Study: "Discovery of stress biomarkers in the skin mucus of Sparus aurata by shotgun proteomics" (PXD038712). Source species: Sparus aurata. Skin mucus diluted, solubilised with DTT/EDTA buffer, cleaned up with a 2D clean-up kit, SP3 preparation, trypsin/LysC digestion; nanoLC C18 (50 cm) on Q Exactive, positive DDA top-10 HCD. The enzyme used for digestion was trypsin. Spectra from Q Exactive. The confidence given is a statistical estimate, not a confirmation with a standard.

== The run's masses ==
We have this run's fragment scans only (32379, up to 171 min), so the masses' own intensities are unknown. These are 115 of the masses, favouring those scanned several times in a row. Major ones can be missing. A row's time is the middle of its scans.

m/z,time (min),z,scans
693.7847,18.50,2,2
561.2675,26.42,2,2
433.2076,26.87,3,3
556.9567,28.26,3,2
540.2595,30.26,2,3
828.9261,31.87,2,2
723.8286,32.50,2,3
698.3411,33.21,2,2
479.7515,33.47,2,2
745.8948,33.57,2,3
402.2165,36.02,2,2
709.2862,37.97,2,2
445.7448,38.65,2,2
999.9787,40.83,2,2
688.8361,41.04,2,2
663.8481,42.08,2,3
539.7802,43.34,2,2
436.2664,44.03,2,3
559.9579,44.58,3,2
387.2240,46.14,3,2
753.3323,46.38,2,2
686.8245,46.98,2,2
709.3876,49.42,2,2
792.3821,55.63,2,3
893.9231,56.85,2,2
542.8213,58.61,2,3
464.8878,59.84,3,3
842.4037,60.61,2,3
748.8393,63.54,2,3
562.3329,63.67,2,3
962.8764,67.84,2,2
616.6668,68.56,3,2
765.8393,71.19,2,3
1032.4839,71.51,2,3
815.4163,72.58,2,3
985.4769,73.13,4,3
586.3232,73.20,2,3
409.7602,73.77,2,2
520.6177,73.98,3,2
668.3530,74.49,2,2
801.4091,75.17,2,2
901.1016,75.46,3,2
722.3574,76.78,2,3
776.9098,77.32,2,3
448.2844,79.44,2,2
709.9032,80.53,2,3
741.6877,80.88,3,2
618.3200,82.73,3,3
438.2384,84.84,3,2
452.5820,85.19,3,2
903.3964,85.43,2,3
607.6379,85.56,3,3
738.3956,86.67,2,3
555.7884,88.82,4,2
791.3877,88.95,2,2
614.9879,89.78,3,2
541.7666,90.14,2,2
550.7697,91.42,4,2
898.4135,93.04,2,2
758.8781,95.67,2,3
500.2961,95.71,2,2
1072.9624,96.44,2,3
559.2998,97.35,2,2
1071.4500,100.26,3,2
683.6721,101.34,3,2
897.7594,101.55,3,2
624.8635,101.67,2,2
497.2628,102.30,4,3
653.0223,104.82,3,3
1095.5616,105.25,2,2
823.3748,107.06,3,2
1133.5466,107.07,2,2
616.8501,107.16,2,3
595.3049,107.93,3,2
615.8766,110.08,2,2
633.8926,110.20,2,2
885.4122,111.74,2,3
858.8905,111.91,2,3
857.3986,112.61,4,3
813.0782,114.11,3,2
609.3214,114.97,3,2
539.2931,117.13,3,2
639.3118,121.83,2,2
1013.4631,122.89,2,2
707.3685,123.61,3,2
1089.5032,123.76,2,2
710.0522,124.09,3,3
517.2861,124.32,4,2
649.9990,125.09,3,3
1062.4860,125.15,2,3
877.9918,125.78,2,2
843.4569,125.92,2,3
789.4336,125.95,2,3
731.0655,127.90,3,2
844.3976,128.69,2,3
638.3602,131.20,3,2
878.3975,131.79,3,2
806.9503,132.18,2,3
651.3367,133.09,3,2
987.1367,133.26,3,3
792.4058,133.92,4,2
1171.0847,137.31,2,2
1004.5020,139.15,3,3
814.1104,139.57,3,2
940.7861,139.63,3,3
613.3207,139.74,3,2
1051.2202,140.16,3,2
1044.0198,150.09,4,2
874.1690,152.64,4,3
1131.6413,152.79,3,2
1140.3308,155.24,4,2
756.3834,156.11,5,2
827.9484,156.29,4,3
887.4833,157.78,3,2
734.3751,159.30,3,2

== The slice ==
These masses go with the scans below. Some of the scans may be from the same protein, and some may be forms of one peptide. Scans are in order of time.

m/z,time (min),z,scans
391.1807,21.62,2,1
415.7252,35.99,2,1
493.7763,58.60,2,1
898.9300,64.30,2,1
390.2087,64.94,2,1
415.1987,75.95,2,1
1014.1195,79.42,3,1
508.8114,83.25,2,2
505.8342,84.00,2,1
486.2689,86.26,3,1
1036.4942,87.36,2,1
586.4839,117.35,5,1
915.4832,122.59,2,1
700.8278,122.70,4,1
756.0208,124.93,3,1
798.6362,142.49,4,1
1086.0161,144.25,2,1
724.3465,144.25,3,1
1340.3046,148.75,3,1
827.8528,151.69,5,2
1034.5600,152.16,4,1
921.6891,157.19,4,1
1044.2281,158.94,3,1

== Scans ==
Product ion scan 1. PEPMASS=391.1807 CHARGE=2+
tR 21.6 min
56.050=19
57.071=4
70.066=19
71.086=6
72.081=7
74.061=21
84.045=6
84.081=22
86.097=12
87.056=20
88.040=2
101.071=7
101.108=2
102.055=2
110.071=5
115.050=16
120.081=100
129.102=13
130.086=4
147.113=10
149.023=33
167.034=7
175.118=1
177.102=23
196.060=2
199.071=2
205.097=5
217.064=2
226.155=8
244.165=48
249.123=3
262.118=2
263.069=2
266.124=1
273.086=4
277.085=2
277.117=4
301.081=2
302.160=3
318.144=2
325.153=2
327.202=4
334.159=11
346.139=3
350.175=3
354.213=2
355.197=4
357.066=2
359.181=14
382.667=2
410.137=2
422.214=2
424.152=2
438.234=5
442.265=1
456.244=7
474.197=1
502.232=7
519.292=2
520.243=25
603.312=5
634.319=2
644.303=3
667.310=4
Ions assigned: 70.066 imm P; 84.045 imm E-H2O; 84.081 imm K-NH3; 87.056 a2; 101.108 imm K; 102.055 imm E; 115.050 b2; 120.081 imm F; 129.102 y1-H2O; 130.086 y1-NH3; 147.113 y1; 177.102 int(GF-CO); 205.097 int(GF); 226.155 y2-H2O; 244.165 y2; 249.123 int(FE-CO); 262.118 b3; 277.085 int(EM(ox)); 277.117 int(FE); 302.160 y5-CH4SO^2; 325.153 y5-H2O^2; 327.202 y3-CH4SO; 334.159 y5^2; 359.181 prec-CH4SO^2; 382.667 prec-NH3^2; 424.152 int(FEM(ox)); 456.244 y4-CH4SO; 474.197 b5-CH4SO; 502.232 y4-H2O; 520.243 y4; 603.312 y5-CH4SO; 667.310 y5
Peptide call: GGFEM(ox)PK (prob. 0.90)
From: AHNAK nucleoprotein (AHNAK, A0A671VWS5)

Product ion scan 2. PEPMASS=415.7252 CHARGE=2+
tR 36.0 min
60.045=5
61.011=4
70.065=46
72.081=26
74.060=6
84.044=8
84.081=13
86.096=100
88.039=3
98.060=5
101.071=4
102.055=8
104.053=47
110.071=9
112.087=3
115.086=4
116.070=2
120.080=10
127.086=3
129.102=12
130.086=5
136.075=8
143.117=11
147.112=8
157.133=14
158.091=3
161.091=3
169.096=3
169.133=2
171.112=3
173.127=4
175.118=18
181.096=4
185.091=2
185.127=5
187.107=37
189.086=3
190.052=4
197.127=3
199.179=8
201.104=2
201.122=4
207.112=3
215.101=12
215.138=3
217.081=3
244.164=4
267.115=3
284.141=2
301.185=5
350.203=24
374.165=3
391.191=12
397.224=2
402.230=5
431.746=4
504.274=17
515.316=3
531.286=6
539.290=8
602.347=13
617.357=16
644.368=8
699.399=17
Ions assigned: 60.045 imm S; 70.065 imm P; 74.060 imm T; 84.081 imm K-NH3; 86.096 imm L/I; 104.053 imm M; 129.102 y1-H2O; 130.086 y1-NH3; 147.112 y1; 173.127 int(SI-CO); 185.091 int(PS); 197.127 int(IT-H2O); 201.104 a2; 201.122 int(SI); 215.138 int(IT); 244.164 y2; 301.185 y3; 350.203 y7^2; 402.230 y4; 515.316 y5; 602.347 y6; 699.399 y7
Peptide call: MPSITGPK (prob. 0.99)
From: AHNAK nucleoprotein (AHNAK, A0A671VWS5)

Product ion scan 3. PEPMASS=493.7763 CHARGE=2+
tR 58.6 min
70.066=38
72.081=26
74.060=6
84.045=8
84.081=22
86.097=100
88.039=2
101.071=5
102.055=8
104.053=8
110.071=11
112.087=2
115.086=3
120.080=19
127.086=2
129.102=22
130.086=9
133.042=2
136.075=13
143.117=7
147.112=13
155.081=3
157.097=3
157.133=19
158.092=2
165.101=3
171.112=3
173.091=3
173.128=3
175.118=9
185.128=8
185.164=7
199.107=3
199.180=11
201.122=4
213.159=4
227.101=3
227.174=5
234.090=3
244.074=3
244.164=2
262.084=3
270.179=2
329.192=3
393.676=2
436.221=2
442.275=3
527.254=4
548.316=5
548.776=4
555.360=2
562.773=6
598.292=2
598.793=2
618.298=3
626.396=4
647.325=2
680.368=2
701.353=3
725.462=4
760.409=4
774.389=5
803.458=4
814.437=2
Ions assigned: 70.066 imm P; 72.081 imm V; 74.060 imm T; 86.097 imm L/I; 112.087 imm R-NH3; 127.086 int(PG-CO); 133.042 a1; 143.117 int(VA-CO); 155.081 int(PG); 157.133 int(AL-CO); 158.092 y1-NH3; 171.112 int(VA); 173.128 int(TV-CO); 175.118 y1; 185.128 int(AL); 199.180 int(LL-CO); 201.122 int(TV); 227.174 int(LL); 234.090 a2; 244.074 b2-H2O; 262.084 b2; 329.192 y3; 442.275 y4; 555.360 y5; 626.396 y6; 725.462 y7
Peptide call: C(cam)TVALLPGR (prob. 0.99)
From: Major histocompatibility complex II gamma chains (iclp, B2RFS6)

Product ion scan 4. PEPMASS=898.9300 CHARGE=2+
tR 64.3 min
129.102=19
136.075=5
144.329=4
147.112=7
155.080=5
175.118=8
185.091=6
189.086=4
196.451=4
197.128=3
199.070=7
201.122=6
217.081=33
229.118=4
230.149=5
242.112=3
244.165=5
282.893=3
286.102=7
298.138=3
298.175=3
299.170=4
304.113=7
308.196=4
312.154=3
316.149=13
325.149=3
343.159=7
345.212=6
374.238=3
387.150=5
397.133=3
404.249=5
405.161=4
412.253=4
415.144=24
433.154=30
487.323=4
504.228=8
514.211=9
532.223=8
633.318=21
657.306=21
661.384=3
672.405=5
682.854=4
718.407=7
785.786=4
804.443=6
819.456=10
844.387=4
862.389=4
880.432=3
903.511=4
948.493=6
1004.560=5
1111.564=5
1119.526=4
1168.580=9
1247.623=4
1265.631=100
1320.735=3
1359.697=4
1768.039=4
Ions assigned: 129.102 y1-H2O; 136.075 imm Y; 147.112 y1; 155.080 int(PG); 189.086 a2; 197.128 int(VP); 199.070 b2-H2O; 201.122 int(TV); 217.081 b2; 229.118 int(EV); 286.102 b3-H2O; 298.138 int(SEV-H2O); 304.113 b3; 316.149 int(SEV); 404.249 y4; 405.161 a4; 415.144 b4-H2O; 433.154 b4; 504.228 a5; 514.211 b5-H2O; 532.223 b5; 633.318 y13^2; 661.384 y7; 682.854 y14^2; 718.407 y8; 819.456 y9; 948.493 y10; 1111.564 y11; 1168.580 y12; 1247.623 y13-H2O; 1265.631 y13
Peptide call: TDSEVPGYETGGTVSGIK (prob. 0.99)
From: AHNAK nucleoprotein (AHNAK, A0A671VWS5)

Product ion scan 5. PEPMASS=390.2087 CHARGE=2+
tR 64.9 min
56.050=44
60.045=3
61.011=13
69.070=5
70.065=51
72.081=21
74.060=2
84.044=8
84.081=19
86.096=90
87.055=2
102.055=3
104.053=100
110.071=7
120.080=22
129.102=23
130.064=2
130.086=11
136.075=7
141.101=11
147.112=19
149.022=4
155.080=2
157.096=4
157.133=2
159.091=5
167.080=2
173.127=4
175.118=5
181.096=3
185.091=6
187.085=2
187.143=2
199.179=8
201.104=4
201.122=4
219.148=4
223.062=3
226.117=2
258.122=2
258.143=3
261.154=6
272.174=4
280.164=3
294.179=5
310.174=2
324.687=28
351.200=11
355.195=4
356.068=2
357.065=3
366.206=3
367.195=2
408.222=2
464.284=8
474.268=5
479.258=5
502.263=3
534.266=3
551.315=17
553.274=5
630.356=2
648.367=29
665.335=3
Ions assigned: 60.045 imm S; 70.065 imm P; 84.081 imm K-NH3; 86.096 imm L/I; 104.053 imm M; 120.080 imm F; 129.102 y1-H2O; 130.086 y1-NH3; 147.112 y1; 157.096 int(PS-CO); 167.080 int(PS-H2O); 173.127 int(SL-CO); 185.091 int(PS); 201.104 a2; 201.122 int(SL); 258.143 int(SLG); 294.179 y2; 324.687 y6^2; 351.200 y3; 355.195 int(PSLG); 464.284 y4; 502.263 int(PSLGF); 551.315 y5; 630.356 y6-H2O; 648.367 y6
Peptide call: MPSLGFK (prob. 0.99)
From: AHNAK nucleoprotein (AHNAK, A0A671VWS5)

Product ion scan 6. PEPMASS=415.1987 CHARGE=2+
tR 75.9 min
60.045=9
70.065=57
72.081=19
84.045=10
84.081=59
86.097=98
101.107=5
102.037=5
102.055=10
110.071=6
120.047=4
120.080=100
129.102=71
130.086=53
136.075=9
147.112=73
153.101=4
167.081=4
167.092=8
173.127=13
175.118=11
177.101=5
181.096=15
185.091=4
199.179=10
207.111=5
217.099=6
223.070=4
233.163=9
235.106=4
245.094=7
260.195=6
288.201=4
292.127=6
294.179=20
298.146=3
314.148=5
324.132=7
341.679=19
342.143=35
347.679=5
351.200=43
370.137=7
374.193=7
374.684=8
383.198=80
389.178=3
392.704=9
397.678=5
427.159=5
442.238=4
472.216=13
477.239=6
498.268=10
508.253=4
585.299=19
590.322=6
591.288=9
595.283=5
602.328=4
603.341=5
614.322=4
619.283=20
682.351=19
Ions assigned: 60.045 imm S; 70.065 imm P; 84.081 imm K-NH3; 101.107 imm K; 120.047 a1; 120.080 imm F; 129.102 y1-H2O; 130.086 y1-NH3; 147.112 y1; 181.096 b2-CH4SO; 217.099 a2; 245.094 b2; 292.127 int(SFG); 294.179 y2; 341.679 y6^2; 351.200 y3; 383.198 prec-CH4SO^2; 389.178 int(PSFG); 472.216 b5-CH4SO; 498.268 y4; 585.299 y5; 619.283 b6-CH4SO; 682.351 y6
Peptide call: M(ox)PSFGFK (prob. 0.99)
From: AHNAK nucleoprotein (AHNAK, A0A671VWS5)

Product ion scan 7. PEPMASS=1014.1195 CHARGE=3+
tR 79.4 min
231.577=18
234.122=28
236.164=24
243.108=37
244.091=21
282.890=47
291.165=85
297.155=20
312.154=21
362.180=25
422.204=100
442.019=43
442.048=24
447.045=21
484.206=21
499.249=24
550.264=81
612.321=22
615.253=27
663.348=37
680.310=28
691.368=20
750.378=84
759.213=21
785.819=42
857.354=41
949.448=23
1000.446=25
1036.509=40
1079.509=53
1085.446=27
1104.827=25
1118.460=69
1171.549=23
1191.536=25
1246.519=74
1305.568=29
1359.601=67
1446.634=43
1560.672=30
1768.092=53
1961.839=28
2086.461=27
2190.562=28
Ions assigned: 243.108 b3; 291.165 y3; 422.204 y4; 615.253 b13-NH3^2; 680.310 b14^2; 857.354 b9; 1079.509 y10; 1118.460 b12; 1246.519 b13; 1359.601 b14; 1446.634 b15; 1560.672 b17; 1961.839 b21
Peptide call: GANFGGTDHGGFQISGGSGEQGDRSIQ(deam)MSGK (prob. 0.35); or GANFGGTDHGGFQISGGSGEQ(deam)GDRSIQMSGK (prob. 0.30); or GANFGGTDHGGFQISGGSGEQGDRSIQMSGK selected as M+1 (prob. 0.20)
The extra dalton could be deamidation or an isotope peak.
From: AHNAK nucleoprotein (AHNAK, A0A671VWS5)

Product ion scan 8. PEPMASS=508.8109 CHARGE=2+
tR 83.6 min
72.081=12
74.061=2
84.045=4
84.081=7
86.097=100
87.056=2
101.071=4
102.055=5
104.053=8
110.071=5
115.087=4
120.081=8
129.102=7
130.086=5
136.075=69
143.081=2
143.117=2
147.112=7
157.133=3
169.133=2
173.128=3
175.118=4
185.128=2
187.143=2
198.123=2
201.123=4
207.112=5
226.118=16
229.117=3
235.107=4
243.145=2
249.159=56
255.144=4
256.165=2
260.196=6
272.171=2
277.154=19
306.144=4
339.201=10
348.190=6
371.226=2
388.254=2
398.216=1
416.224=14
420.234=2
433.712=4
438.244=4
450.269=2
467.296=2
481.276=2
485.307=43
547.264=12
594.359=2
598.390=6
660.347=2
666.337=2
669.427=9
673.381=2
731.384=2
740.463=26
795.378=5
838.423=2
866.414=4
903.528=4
Ions assigned: 84.045 imm Q-NH3; 84.081 imm K-NH3; 86.097 imm L/I; 101.071 imm Q; 115.087 int(AA-CO); 129.102 y1-H2O; 130.086 y1-NH3; 136.075 imm Y; 143.081 int(AA); 147.112 y1; 157.133 int(AL-CO); 185.128 int(AL); 198.123 int(PQ-CO); 207.112 int(YA-CO); 226.118 int(PQ); 235.107 int(YA); 249.159 a2; 256.165 int(AAL); 260.196 y2; 277.154 b2; 306.144 int(YAA); 339.201 int(LPQ); 348.190 b3; 371.226 y3-NH3; 388.254 y3; 467.296 y4-H2O; 485.307 y4; 598.390 y5; 669.427 y6; 740.463 y7; 903.528 y8
Peptide call: LYAALPQLK (prob. 0.99)
From: Peptidoglycan recognition protein 5 (pglyrp5, A0A671V1U8)

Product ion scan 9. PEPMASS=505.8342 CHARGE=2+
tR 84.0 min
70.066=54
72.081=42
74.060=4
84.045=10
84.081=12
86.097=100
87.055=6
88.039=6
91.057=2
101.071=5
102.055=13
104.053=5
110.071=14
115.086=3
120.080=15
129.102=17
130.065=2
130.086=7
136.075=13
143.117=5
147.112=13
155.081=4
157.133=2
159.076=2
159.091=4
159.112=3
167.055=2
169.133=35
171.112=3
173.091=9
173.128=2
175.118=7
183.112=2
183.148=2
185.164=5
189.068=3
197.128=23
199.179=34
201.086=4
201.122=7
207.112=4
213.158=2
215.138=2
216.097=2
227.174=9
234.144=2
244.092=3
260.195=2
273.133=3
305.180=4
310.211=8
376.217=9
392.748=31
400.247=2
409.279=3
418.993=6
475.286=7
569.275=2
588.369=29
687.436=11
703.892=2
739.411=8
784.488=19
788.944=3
Ions assigned: 70.066 imm P; 72.081 imm V; 74.060 imm T; 84.081 imm K-NH3; 86.097 imm L/I; 129.102 y1-H2O; 130.086 y1-NH3; 143.117 int(VA-CO); 147.112 y1; 159.076 int(GT); 169.133 int(PV-CO); 171.112 int(VA); 185.164 int(VL-CO); 197.128 int(PV); 199.179 a2; 213.158 int(VL); 227.174 b2; 305.180 y3; 310.211 int(LPV); 376.217 y4; 392.748 y8^2; 409.279 int(PVLV); 475.286 y5; 588.369 y6; 687.436 y7; 784.488 y8
Peptide call: LLPVLVAGTK (prob. 0.99)
From: Importin 4 (IPO4, A0A671VLU9)

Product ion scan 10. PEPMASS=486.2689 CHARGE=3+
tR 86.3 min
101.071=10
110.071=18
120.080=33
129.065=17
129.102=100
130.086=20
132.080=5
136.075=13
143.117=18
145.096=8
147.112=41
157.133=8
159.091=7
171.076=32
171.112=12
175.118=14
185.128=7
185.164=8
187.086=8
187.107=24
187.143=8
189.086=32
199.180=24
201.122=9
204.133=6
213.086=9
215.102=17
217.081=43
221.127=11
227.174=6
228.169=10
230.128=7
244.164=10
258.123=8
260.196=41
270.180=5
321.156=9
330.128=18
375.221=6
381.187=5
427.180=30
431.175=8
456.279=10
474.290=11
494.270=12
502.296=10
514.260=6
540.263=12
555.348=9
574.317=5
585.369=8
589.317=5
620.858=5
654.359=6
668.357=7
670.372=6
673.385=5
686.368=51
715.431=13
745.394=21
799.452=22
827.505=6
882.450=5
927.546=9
Ions assigned: 129.102 y1-H2O; 130.086 y1-NH3; 147.112 y1; 189.086 a2; 217.081 b2; 260.196 y2; 321.156 b6-NH3^2; 330.128 int(DVD); 375.221 y3; 427.180 int(PDVD); 431.175 b4; 456.279 y4-H2O; 474.290 y4; 540.263 int(PDVDI); 589.317 y5; 620.858 y11^2; 668.357 y6-H2O; 686.368 y6; 799.452 y7; 927.546 y8
Peptide call: TDVDVKLPDVDIK (prob. 0.99)
From: AHNAK nucleoprotein (AHNAK, A0A671VWS5)

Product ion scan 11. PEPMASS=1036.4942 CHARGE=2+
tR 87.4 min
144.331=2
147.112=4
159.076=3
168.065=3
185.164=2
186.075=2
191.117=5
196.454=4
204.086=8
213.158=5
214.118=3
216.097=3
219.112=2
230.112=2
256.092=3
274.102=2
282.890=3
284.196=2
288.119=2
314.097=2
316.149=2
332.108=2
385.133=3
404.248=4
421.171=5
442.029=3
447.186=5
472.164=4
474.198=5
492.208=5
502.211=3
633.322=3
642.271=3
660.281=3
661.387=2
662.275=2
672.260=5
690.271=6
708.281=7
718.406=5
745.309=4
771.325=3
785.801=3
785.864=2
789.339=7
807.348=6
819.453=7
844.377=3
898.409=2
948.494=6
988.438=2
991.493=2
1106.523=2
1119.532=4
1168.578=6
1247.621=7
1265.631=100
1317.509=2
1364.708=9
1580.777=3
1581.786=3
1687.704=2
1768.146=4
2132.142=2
Against scan 4, this peptide measures about 275.13 Da heavier. Shared peaks include that scan's y4, y7, y8, y9, y10, y12, y13 and y13^2. Moved by the same mass: scan 4's b2 to 492.208 (b5 here), b4 to 708.281 (b7 here), b5 to 807.348 (b8 here).
Ions assigned: 147.112 y1; 159.076 int(GT); 191.117 a2; 216.097 int(TGG); 219.112 b2; 256.092 int(GTD-H2O); 274.102 int(GTD); 288.119 int(ETG); 314.097 int(DSE-H2O); 316.149 int(SEV); 332.108 int(DSE); 404.248 y4; 421.171 int(FGTD); 447.186 int(PGYE); 474.198 b5-H2O; 492.208 b5; 633.322 y13^2; 661.387 y7; 690.271 b7-H2O; 708.281 b7; 718.406 y8; 789.339 b8-H2O; 807.348 b8; 819.453 y9; 948.494 y10; 1168.578 y12; 1247.621 y13-H2O; 1265.631 y13; 1364.708 y14; 1580.777 y16; 1581.786 y16+i
Peptide call: AFGTDSEVPGYETGGTVSGIK (prob. 0.99)
From: AHNAK nucleoprotein (AHNAK, A0A671VWS5)

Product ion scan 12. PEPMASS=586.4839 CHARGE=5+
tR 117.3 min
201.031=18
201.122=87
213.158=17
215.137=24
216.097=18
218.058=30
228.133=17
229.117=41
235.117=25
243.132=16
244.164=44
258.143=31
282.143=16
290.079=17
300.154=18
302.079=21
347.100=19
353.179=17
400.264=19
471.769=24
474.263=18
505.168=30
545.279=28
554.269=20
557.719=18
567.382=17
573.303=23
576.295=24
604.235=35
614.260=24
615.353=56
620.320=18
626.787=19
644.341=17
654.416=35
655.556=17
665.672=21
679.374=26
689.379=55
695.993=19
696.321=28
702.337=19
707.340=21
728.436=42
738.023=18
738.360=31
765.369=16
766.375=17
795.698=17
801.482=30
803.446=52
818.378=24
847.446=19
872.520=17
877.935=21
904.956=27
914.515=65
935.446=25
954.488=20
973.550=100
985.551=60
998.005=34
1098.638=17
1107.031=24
Ions assigned: 216.097 b3; 347.100 int(GC(cam)E); 400.264 y3; 505.168 b5; 604.235 b6; 615.353 y5; 665.672 y17^3; 728.436 y6; 738.023 y19^3; 738.360 y19^3+i; 847.446 y14^2; 904.956 y15^2; 914.515 y7; 954.488 y16^2; 985.551 y8; 998.005 y17^2; 1098.638 y9
Peptide call: SAGC(cam)EVIGC(cam)SVDSHFSHLAWINTPRK (prob. 0.99)
From: Peroxiredoxin-1 (prdx2, A0A671XQC7)

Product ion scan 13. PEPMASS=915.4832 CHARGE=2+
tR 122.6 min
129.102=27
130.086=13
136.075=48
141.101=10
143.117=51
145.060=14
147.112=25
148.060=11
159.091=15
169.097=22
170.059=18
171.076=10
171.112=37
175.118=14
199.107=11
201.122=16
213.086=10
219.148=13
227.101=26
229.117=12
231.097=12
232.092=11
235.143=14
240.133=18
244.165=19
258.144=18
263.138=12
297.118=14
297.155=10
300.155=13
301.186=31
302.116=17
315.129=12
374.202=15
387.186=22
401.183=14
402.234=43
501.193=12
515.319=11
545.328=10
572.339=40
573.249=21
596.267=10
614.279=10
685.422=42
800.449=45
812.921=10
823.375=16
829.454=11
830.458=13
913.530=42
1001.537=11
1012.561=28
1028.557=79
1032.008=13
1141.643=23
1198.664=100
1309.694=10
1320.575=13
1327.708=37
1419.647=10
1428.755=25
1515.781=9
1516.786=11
Ions assigned: 129.102 y1-H2O; 130.086 y1-NH3; 143.117 a2; 145.060 int(SG); 147.112 y1; 171.112 b2; 201.122 int(IS); 213.086 int(TE-H2O); 229.117 int(LD); 231.097 int(TE); 232.092 int(SGS); 240.133 b3-H2O; 244.165 y2; 258.144 b3; 297.155 b4-H2O; 300.155 int(EGL); 301.186 y3; 402.234 y4; 515.319 y5; 572.339 y6; 614.279 b7-H2O; 685.422 y7; 800.449 y8; 913.530 y9; 1028.557 y10; 1141.643 y11; 1198.664 y12; 1309.694 y13-H2O; 1327.708 y13; 1428.755 y14; 1515.781 y15; 1516.786 y15+i
Peptide call: GISGSTEGLDLDLGLTGPK (prob. 0.90)
From: AHNAK nucleoprotein (AHNAK, A0A671VWS5)

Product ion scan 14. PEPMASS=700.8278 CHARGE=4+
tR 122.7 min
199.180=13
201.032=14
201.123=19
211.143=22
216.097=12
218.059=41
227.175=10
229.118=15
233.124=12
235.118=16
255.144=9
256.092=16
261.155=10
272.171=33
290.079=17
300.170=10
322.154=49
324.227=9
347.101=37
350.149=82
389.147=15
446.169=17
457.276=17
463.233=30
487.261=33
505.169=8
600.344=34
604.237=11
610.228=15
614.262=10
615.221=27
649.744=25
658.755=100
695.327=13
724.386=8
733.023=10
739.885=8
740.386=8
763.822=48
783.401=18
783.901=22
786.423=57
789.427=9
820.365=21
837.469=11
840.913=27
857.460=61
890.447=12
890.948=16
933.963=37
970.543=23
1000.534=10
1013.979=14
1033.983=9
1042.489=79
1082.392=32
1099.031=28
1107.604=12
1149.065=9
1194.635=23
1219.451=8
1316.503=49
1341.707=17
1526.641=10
Against scan 12, the neutral mass is about 128.10 Da lighter. The peaks in common include scan 12's b3, b5 and b6. Moved by the same mass: scan 12's y5 to 487.261 (y4 here), y6 to 600.344 (y5 here), y7 to 786.423 (y6 here), y8 to 857.460 (y7 here), y9 to 970.543 (y8 here).
Ions assigned: 216.097 b3; 255.144 y2-NH3; 272.171 y2; 347.101 int(GC(cam)E); 389.147 int(C(cam)EV); 446.169 int(GC(cam)EV); 487.261 y4; 505.169 b5; 600.344 y5; 604.237 b6; 695.327 y18^3; 733.023 y19^3; 739.885 y12^2; 740.386 y12^2+i; 783.401 y13^2; 783.901 y13^2+i; 786.423 y6; 840.913 y14^2; 857.460 y7; 890.447 y15^2; 890.948 y15^2+i; 933.963 y16^2; 970.543 y8; 1013.979 y17^2; 1033.983 y18-NH3^2; 1042.489 y18^2; 1099.031 y19^2; 1107.604 y9; 1194.635 y10; 1341.707 y11
Peptide call: SAGC(cam)EVIGC(cam)SVDSHFSHLAWINTPR (prob. 0.99)
From: Peroxiredoxin-1 (prdx2, A0A671XQC7)

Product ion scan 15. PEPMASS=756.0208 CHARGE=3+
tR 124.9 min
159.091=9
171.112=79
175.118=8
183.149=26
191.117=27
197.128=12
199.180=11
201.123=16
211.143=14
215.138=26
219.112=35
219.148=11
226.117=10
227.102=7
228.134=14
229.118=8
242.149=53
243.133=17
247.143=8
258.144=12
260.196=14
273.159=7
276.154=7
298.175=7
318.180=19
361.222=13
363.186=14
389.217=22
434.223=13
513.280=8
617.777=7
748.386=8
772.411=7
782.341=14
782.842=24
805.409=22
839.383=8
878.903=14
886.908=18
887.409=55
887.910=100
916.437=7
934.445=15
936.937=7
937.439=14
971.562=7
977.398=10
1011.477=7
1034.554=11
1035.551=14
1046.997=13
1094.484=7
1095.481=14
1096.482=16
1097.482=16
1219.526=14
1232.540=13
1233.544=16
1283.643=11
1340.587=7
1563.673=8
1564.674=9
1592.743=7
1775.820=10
Ions assigned: 215.138 a2; 243.133 b2; 260.196 y2; 748.386 y6; 805.409 y7; 916.437 y8-H2O; 934.445 y8; 1219.526 b11; 1592.743 y14
Peptide call: IEGDMKGPEFDIEGPEFDIK (prob. 0.90)
From: AHNAK nucleoprotein (AHNAK, A0A671VWS5)

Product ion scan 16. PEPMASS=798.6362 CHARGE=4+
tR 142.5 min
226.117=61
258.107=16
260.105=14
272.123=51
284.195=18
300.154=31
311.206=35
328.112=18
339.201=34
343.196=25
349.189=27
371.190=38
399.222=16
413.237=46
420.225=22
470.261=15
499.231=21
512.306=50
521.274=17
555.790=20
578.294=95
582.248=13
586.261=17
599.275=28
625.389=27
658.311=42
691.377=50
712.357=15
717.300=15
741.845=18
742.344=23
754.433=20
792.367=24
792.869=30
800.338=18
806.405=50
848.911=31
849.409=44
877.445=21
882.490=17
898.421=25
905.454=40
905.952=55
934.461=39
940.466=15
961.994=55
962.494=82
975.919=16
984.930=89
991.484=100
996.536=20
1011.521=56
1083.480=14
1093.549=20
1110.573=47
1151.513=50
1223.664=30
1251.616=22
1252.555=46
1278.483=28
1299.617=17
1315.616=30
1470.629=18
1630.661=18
Ions assigned: 226.117 int(PGA); 258.107 int(EQ); 284.195 b3; 300.154 int(VAE); 339.201 int(LPGA); 343.196 int(IGTA); 349.189 y3; 399.222 int(VAEV); 413.237 b4; 420.225 y4; 499.231 int(PGAIC(cam)); 512.306 b5; 521.274 y5; 578.294 y6; 586.261 int(PGAIC(cam)S); 625.389 b6; 691.377 y7; 754.433 b7; 806.405 y8; 877.445 y9; 882.490 b8; 934.461 y10; 975.919 y20-H2O^2; 984.930 y20^2; 991.484 y11; 996.536 b9; 1093.549 b10-NH3; 1110.573 b10; 1151.513 y12; 1223.664 b11; 1252.555 y13; 1470.629 y15; 1630.661 y16
Peptide call: IVAEVLEQNNLPGAIC(cam)SMTC(cam)GGADIGTAMAK (prob. 0.99)
From: aldehyde dehydrogenase (NAD(+)) (ALDH7A1, A0A671URL5)
Apparently also in the isolation window: VGDVVIILTGWRPGSGYTNTMR, charge 3, m/z 798.09; its peaks: 272.123 b3; 371.190 b4; 470.261 b5; 1083.480 y10

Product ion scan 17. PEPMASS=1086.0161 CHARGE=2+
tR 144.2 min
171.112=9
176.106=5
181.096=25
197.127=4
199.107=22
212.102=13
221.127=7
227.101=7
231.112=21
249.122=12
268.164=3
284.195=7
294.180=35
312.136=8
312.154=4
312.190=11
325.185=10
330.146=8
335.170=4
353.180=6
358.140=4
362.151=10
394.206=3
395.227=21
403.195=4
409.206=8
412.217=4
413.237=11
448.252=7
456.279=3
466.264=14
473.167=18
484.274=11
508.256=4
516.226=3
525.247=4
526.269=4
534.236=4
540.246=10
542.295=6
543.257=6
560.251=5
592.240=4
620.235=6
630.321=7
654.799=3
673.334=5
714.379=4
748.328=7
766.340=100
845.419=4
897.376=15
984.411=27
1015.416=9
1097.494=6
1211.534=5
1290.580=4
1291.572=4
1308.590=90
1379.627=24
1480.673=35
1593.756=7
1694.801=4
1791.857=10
Ions assigned: 171.112 int(PT-CO); 181.096 int(PT-H2O); 199.107 int(PT); 212.102 int(PN); 221.127 a2; 227.101 int(PE); 231.112 b2-H2O; 249.122 b2; 294.180 y2; 312.136 int(TMP-H2O); 312.190 int(PTI); 325.185 int(PNI); 330.146 int(TMP); 358.140 int(MPE); 362.151 b3-H2O; 409.206 y3; 412.217 int(PNIS); 413.237 int(PTIT); 473.167 int(PEMD); 484.274 int(PTITA); 540.246 y4; 543.257 int(PNISM); 560.251 b5-H2O; 620.235 int(PEMDF); 654.799 y11^2; 673.334 b6-H2O; 748.328 y6-H2O; 766.340 y6; 845.419 b8-H2O; 897.376 y7; 984.411 y8; 1097.494 y9; 1211.534 y10; 1290.580 y11-H2O; 1291.572 y11-NH3; 1308.590 y11; 1379.627 y12; 1480.673 y13; 1593.756 y14; 1694.801 y15; 1791.857 y16
Peptide call: FTMPTITAPNISMPEMDFK (prob. 0.99)
From: AHNAK nucleoprotein (AHNAK, A0A671VWS5)

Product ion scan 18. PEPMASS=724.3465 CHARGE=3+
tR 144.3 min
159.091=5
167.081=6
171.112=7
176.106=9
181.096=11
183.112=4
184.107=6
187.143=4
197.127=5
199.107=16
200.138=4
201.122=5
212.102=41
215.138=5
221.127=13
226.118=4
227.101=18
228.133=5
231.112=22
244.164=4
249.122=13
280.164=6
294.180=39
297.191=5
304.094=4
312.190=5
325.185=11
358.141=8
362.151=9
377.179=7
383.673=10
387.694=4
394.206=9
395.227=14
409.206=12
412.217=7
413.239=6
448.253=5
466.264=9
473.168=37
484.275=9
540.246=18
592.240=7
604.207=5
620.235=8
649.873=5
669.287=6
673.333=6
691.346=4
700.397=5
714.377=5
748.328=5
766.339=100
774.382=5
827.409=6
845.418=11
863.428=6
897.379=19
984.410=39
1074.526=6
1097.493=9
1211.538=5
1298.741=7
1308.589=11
Same neutral mass as scan 17, at another charge and at about the same time. The peaks in common include that scan's y3, y4, y6, y7, y8, y9, y10 and y11.
Ions assigned: 171.112 int(PT-CO); 181.096 int(PT-H2O); 183.112 int(IS-H2O); 184.107 int(PN-CO); 187.143 int(TI-CO); 197.127 int(TI-H2O); 199.107 int(PT); 200.138 int(NI-CO); 201.122 int(IS); 212.102 int(PN); 215.138 int(TI); 221.127 a2; 227.101 int(PE); 228.133 int(NI); 231.112 b2-H2O; 249.122 b2; 294.180 y2; 312.190 int(PTI); 325.185 int(PNI); 358.141 int(MPE); 362.151 b3-H2O; 383.673 y6^2; 409.206 y3; 412.217 int(PNIS); 413.239 int(PTIT); 473.168 int(PEMD); 484.275 int(PTITA); 540.246 y4; 620.235 int(PEMDF); 669.287 y5; 673.333 b6-H2O; 691.346 b6; 748.328 y6-H2O; 766.339 y6; 774.382 b7-H2O; 845.418 b8-H2O; 863.428 b8; 897.379 y7; 984.410 y8; 1074.526 b10; 1097.493 y9; 1211.538 y10; 1308.589 y11
Peptide call: FTMPTITAPNISMPEMDFK (prob. 0.99)
From: AHNAK nucleoprotein (AHNAK, A0A671VWS5)

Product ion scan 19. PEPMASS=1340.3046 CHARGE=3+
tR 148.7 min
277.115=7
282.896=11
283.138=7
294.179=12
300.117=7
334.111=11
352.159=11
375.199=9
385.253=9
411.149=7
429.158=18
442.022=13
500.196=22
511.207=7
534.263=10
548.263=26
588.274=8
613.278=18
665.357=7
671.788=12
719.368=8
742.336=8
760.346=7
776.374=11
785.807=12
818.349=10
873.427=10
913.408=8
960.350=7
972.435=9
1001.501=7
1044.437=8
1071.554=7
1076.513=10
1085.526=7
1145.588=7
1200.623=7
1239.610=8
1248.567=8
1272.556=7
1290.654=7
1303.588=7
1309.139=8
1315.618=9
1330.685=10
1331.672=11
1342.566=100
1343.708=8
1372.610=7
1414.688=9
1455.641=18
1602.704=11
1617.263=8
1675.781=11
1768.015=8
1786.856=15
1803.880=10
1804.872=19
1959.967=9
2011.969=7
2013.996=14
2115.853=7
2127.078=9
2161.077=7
Ions assigned: 283.138 int(PGQ); 294.179 y2; 300.117 int(PDS); 429.158 int(PDSE); 500.196 int(PDSEA); 613.278 int(PDSEAL); 671.788 y12^2; 719.368 b7; 913.408 y8; 1001.501 b10; 1044.437 y9; 1315.618 b13; 1342.566 y12; 1414.688 b14; 1455.641 y13; 1602.704 y14; 1786.856 y16; 1803.880 b17; 1804.872 b17+i
Peptide call: ILGSNFSPGQNAEVFELPDSEALFLPSNMDSSQMAFK selected as M+1 (prob. 0.90)
From: Neurabin-1 (ppp1r9ala, A0A671YJA8)

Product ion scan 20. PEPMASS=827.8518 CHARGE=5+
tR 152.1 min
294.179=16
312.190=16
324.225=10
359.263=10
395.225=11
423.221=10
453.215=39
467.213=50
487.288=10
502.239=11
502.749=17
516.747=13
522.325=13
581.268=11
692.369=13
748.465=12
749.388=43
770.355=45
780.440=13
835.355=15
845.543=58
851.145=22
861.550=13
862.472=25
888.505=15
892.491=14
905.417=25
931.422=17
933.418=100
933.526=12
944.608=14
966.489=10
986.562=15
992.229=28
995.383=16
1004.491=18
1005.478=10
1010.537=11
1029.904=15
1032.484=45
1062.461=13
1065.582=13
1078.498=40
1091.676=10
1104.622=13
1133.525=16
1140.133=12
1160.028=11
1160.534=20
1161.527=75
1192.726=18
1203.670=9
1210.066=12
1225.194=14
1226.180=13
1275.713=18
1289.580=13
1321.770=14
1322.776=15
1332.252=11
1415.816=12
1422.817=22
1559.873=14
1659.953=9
Ions assigned: 294.179 int(PTI-H2O); 312.190 int(PTI); 324.225 int(PIL); 359.263 y3; 467.213 b8^2; 487.288 int(PILY); 502.239 b4; 516.747 b9^2; 522.325 y4; 581.268 b10^2; 770.355 b7; 780.440 y13^2; 845.543 y7; 888.505 y24^3; 905.417 a8; 933.418 b8; 944.608 y8; 992.229 y27^3; 1004.491 a9; 1032.484 b9; 1091.676 y9; 1104.622 y19^2; 1133.525 a10; 1140.133 y20^2; 1161.527 b10; 1192.726 y10; 1225.194 y22^2; 1275.713 y23^2; 1321.770 y11; 1322.776 y11+i; 1332.252 y24^2; 1422.817 y12; 1559.873 y13
Peptide call: VMDRPGNYVEPTIITGLAHDALIVHTETFVPILYVLK (prob. 0.99)
From: aldehyde dehydrogenase (NAD(+)) (ALDH7A1, A0A671URL5)

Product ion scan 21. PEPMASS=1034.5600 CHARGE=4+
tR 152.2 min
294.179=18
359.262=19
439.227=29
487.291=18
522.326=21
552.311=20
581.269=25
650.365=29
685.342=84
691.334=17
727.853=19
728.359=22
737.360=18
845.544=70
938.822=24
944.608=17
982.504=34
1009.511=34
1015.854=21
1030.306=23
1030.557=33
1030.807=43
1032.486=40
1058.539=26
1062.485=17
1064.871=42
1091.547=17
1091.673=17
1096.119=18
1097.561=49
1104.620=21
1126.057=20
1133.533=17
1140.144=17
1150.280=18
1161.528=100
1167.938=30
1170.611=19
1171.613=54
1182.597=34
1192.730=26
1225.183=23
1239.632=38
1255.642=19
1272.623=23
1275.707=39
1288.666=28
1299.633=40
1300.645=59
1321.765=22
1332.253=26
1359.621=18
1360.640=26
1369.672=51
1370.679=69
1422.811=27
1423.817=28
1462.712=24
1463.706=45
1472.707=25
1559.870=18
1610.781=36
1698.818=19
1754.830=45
Same neutral mass as scan 20, at another charge and at about the same time. Recurring here: that scan's y11, y12, y13, y19^2, y20^2, y22^2, y23^2 and y24^2.
Ions assigned: 359.262 y3; 487.291 int(PILY); 522.326 y4; 581.269 b10^2; 727.853 b13-H2O^2; 728.359 b13-H2O^2+i; 845.544 y7; 938.822 b26^3; 944.608 y8; 1030.306 prec-NH3^4; 1030.557 prec-NH3^4+i; 1030.807 prec-NH3^4+2i; 1032.486 b9; 1091.673 y9; 1096.119 y19-NH3^2; 1097.561 b30^3; 1104.620 y19^2; 1126.057 b21^2; 1133.533 a10; 1140.144 y20^2; 1161.528 b10; 1182.597 b22^2; 1192.730 y10; 1225.183 y22^2; 1275.707 y23^2; 1288.666 b24^2; 1321.765 y11; 1332.253 y24^2; 1359.621 b12; 1422.811 y12; 1423.817 y12+i; 1472.707 b13; 1559.870 y13
Peptide call: VMDRPGNYVEPTIITGLAHDALIVHTETFVPILYVLK (prob. 0.99)
From: aldehyde dehydrogenase (NAD(+)) (ALDH7A1, A0A671URL5)

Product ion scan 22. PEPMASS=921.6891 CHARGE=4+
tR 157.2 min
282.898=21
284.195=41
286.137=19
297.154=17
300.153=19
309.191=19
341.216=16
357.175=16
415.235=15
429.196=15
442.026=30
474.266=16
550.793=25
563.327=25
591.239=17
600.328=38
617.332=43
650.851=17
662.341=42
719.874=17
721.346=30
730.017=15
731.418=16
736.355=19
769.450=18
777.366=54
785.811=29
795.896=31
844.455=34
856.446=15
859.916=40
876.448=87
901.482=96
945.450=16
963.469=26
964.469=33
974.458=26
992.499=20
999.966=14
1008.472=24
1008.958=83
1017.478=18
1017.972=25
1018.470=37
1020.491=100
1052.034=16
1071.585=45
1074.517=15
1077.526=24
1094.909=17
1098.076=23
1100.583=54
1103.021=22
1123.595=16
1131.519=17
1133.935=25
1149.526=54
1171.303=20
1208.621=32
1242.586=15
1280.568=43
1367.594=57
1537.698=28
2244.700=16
Ions assigned: 284.195 int(IGL); 300.153 int(AEV); 341.216 int(IGGL); 415.235 b8^2; 474.266 y4; 550.793 b11^2; 600.328 b12^2; 650.851 b13^2; 662.341 y6; 777.366 y7; 859.916 b17^2; 876.448 y8; 945.450 b19^2; 963.469 y9; 974.458 y20-H2O^2; 1008.472 b21-H2O^2; 1008.958 b21-NH3^2; 1017.478 b21^2; 1017.972 b21^2+i; 1018.470 b21^2+2i; 1020.491 y10; 1100.583 b11; 1131.519 y11-H2O; 1149.526 y11; 1280.568 y12; 1367.594 y13; 1537.698 y15
Peptide call: HITIGGLHAAEVTSSDENGGSIGLSMEGSVDTSLGER (prob. 0.90)
From: AHNAK nucleoprotein (AHNAK, A0A671VWS5)

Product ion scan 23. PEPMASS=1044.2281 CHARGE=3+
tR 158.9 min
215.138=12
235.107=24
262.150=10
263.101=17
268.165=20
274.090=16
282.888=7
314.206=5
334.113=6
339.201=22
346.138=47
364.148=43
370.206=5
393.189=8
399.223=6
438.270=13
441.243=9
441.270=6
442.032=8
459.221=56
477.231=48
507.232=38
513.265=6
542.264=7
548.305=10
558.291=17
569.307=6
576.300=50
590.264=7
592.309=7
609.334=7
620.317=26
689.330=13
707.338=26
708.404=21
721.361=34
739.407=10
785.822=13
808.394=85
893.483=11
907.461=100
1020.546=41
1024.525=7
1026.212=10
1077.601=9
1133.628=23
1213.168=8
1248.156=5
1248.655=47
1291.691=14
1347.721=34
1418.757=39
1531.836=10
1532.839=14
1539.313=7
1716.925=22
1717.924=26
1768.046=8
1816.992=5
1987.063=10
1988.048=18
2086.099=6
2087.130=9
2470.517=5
Ions assigned: 215.138 int(TL); 235.107 a2; 262.150 y2; 263.101 b2; 268.165 int(PAV); 314.206 int(TLV); 339.201 int(PAVA); 346.138 b3-H2O; 364.148 b3; 370.206 int(VGNV); 393.189 y3; 399.223 int(LAVD); 438.270 int(PAVAV); 441.270 int(VDLI); 459.221 b4-H2O; 477.231 b4; 507.232 y4; 548.305 a5; 558.291 b5-H2O; 576.300 b5; 620.317 y5; 689.330 b6-H2O; 707.338 b6; 721.361 y6; 808.394 y7; 907.461 y8; 1020.546 y9; 1133.628 y10; 1248.655 y11; 1347.721 y12; 1418.757 y13; 1531.836 y14; 1532.839 y14+i; 1716.925 y16; 1717.924 y16+i; 1987.063 y19
Peptide call: DFTLVMPAVAVGNVGQLAVDLIVSTLNMSR (prob. 0.99)
From: Proteasome assembly chaperone 2 (PSMG2, A0A671TPV9)

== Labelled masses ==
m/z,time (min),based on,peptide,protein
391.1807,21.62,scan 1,GGFEM(ox)PK,AHNAK
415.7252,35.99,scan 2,MPSITGPK,AHNAK
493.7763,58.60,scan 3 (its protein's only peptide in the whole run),C(cam)TVALLPGR,iclp (rests on one peptide)
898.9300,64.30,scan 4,TDSEVPGYETGGTVSGIK,AHNAK
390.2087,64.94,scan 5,MPSLGFK,AHNAK
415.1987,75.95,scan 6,M(ox)PSFGFK,AHNAK
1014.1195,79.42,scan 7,GANFGGTDHGGFQISGGSGEQGDRSIQ(deam)MSGK (uncertain),AHNAK
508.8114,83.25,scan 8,LYAALPQLK,pglyrp5
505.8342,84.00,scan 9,LLPVLVAGTK,IPO4
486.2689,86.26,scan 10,TDVDVKLPDVDIK,AHNAK
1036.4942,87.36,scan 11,AFGTDSEVPGYETGGTVSGIK,AHNAK
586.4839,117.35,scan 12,SAGC(cam)EVIGC(cam)SVDSHFSHLAWINTPRK,prdx2
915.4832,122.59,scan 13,GISGSTEGLDLDLGLTGPK,AHNAK
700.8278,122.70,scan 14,SAGC(cam)EVIGC(cam)SVDSHFSHLAWINTPR,prdx2
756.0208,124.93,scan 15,IEGDMKGPEFDIEGPEFDIK,AHNAK
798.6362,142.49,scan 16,IVAEVLEQNNLPGAIC(cam)SMTC(cam)GGADIGTAMAK,ALDH7A1
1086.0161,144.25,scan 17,FTMPTITAPNISMPEMDFK,AHNAK
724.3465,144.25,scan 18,FTMPTITAPNISMPEMDFK,AHNAK
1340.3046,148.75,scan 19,ILGSNFSPGQNAEVFELPDSEALFLPSNMDSSQMAFK selected as M+1,ppp1r9ala
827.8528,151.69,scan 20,VMDRPGNYVEPTIITGLAHDALIVHTETFVPILYVLK,ALDH7A1
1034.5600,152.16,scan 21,VMDRPGNYVEPTIITGLAHDALIVHTETFVPILYVLK,ALDH7A1
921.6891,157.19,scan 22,HITIGGLHAAEVTSSDENGGSIGLSMEGSVDTSLGER,AHNAK
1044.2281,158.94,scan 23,DFTLVMPAVAVGNVGQLAVDLIVSTLNMSR,PSMG2

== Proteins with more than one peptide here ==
- Scans 1, 2, 4, 5, 6, 7, 10, 11, 13, 15, 17, 18 and 22: 12 peptides of AHNAK nucleoprotein (AHNAK, A0A671VWS5). These scans cover residues 211-241, 255-291, 385-405, 1039-1057, 1272-1278, 2096-2102, 2105-2111, 2127-2139, 2754-2761, 2959-2977 and 3829-3848 of its 6582 residues.
- Scans 12 and 14: 2 peptides of Peroxiredoxin-1 (prdx2, A0A671XQC7). These scans cover residues 67-92 of its 197 residues.
- Scans 16, 20 and 21: 2 peptides of aldehyde dehydrogenase (NAD(+)) (ALDH7A1, A0A671URL5). These scans cover residues 224-254 and 329-365 of its 467 residues.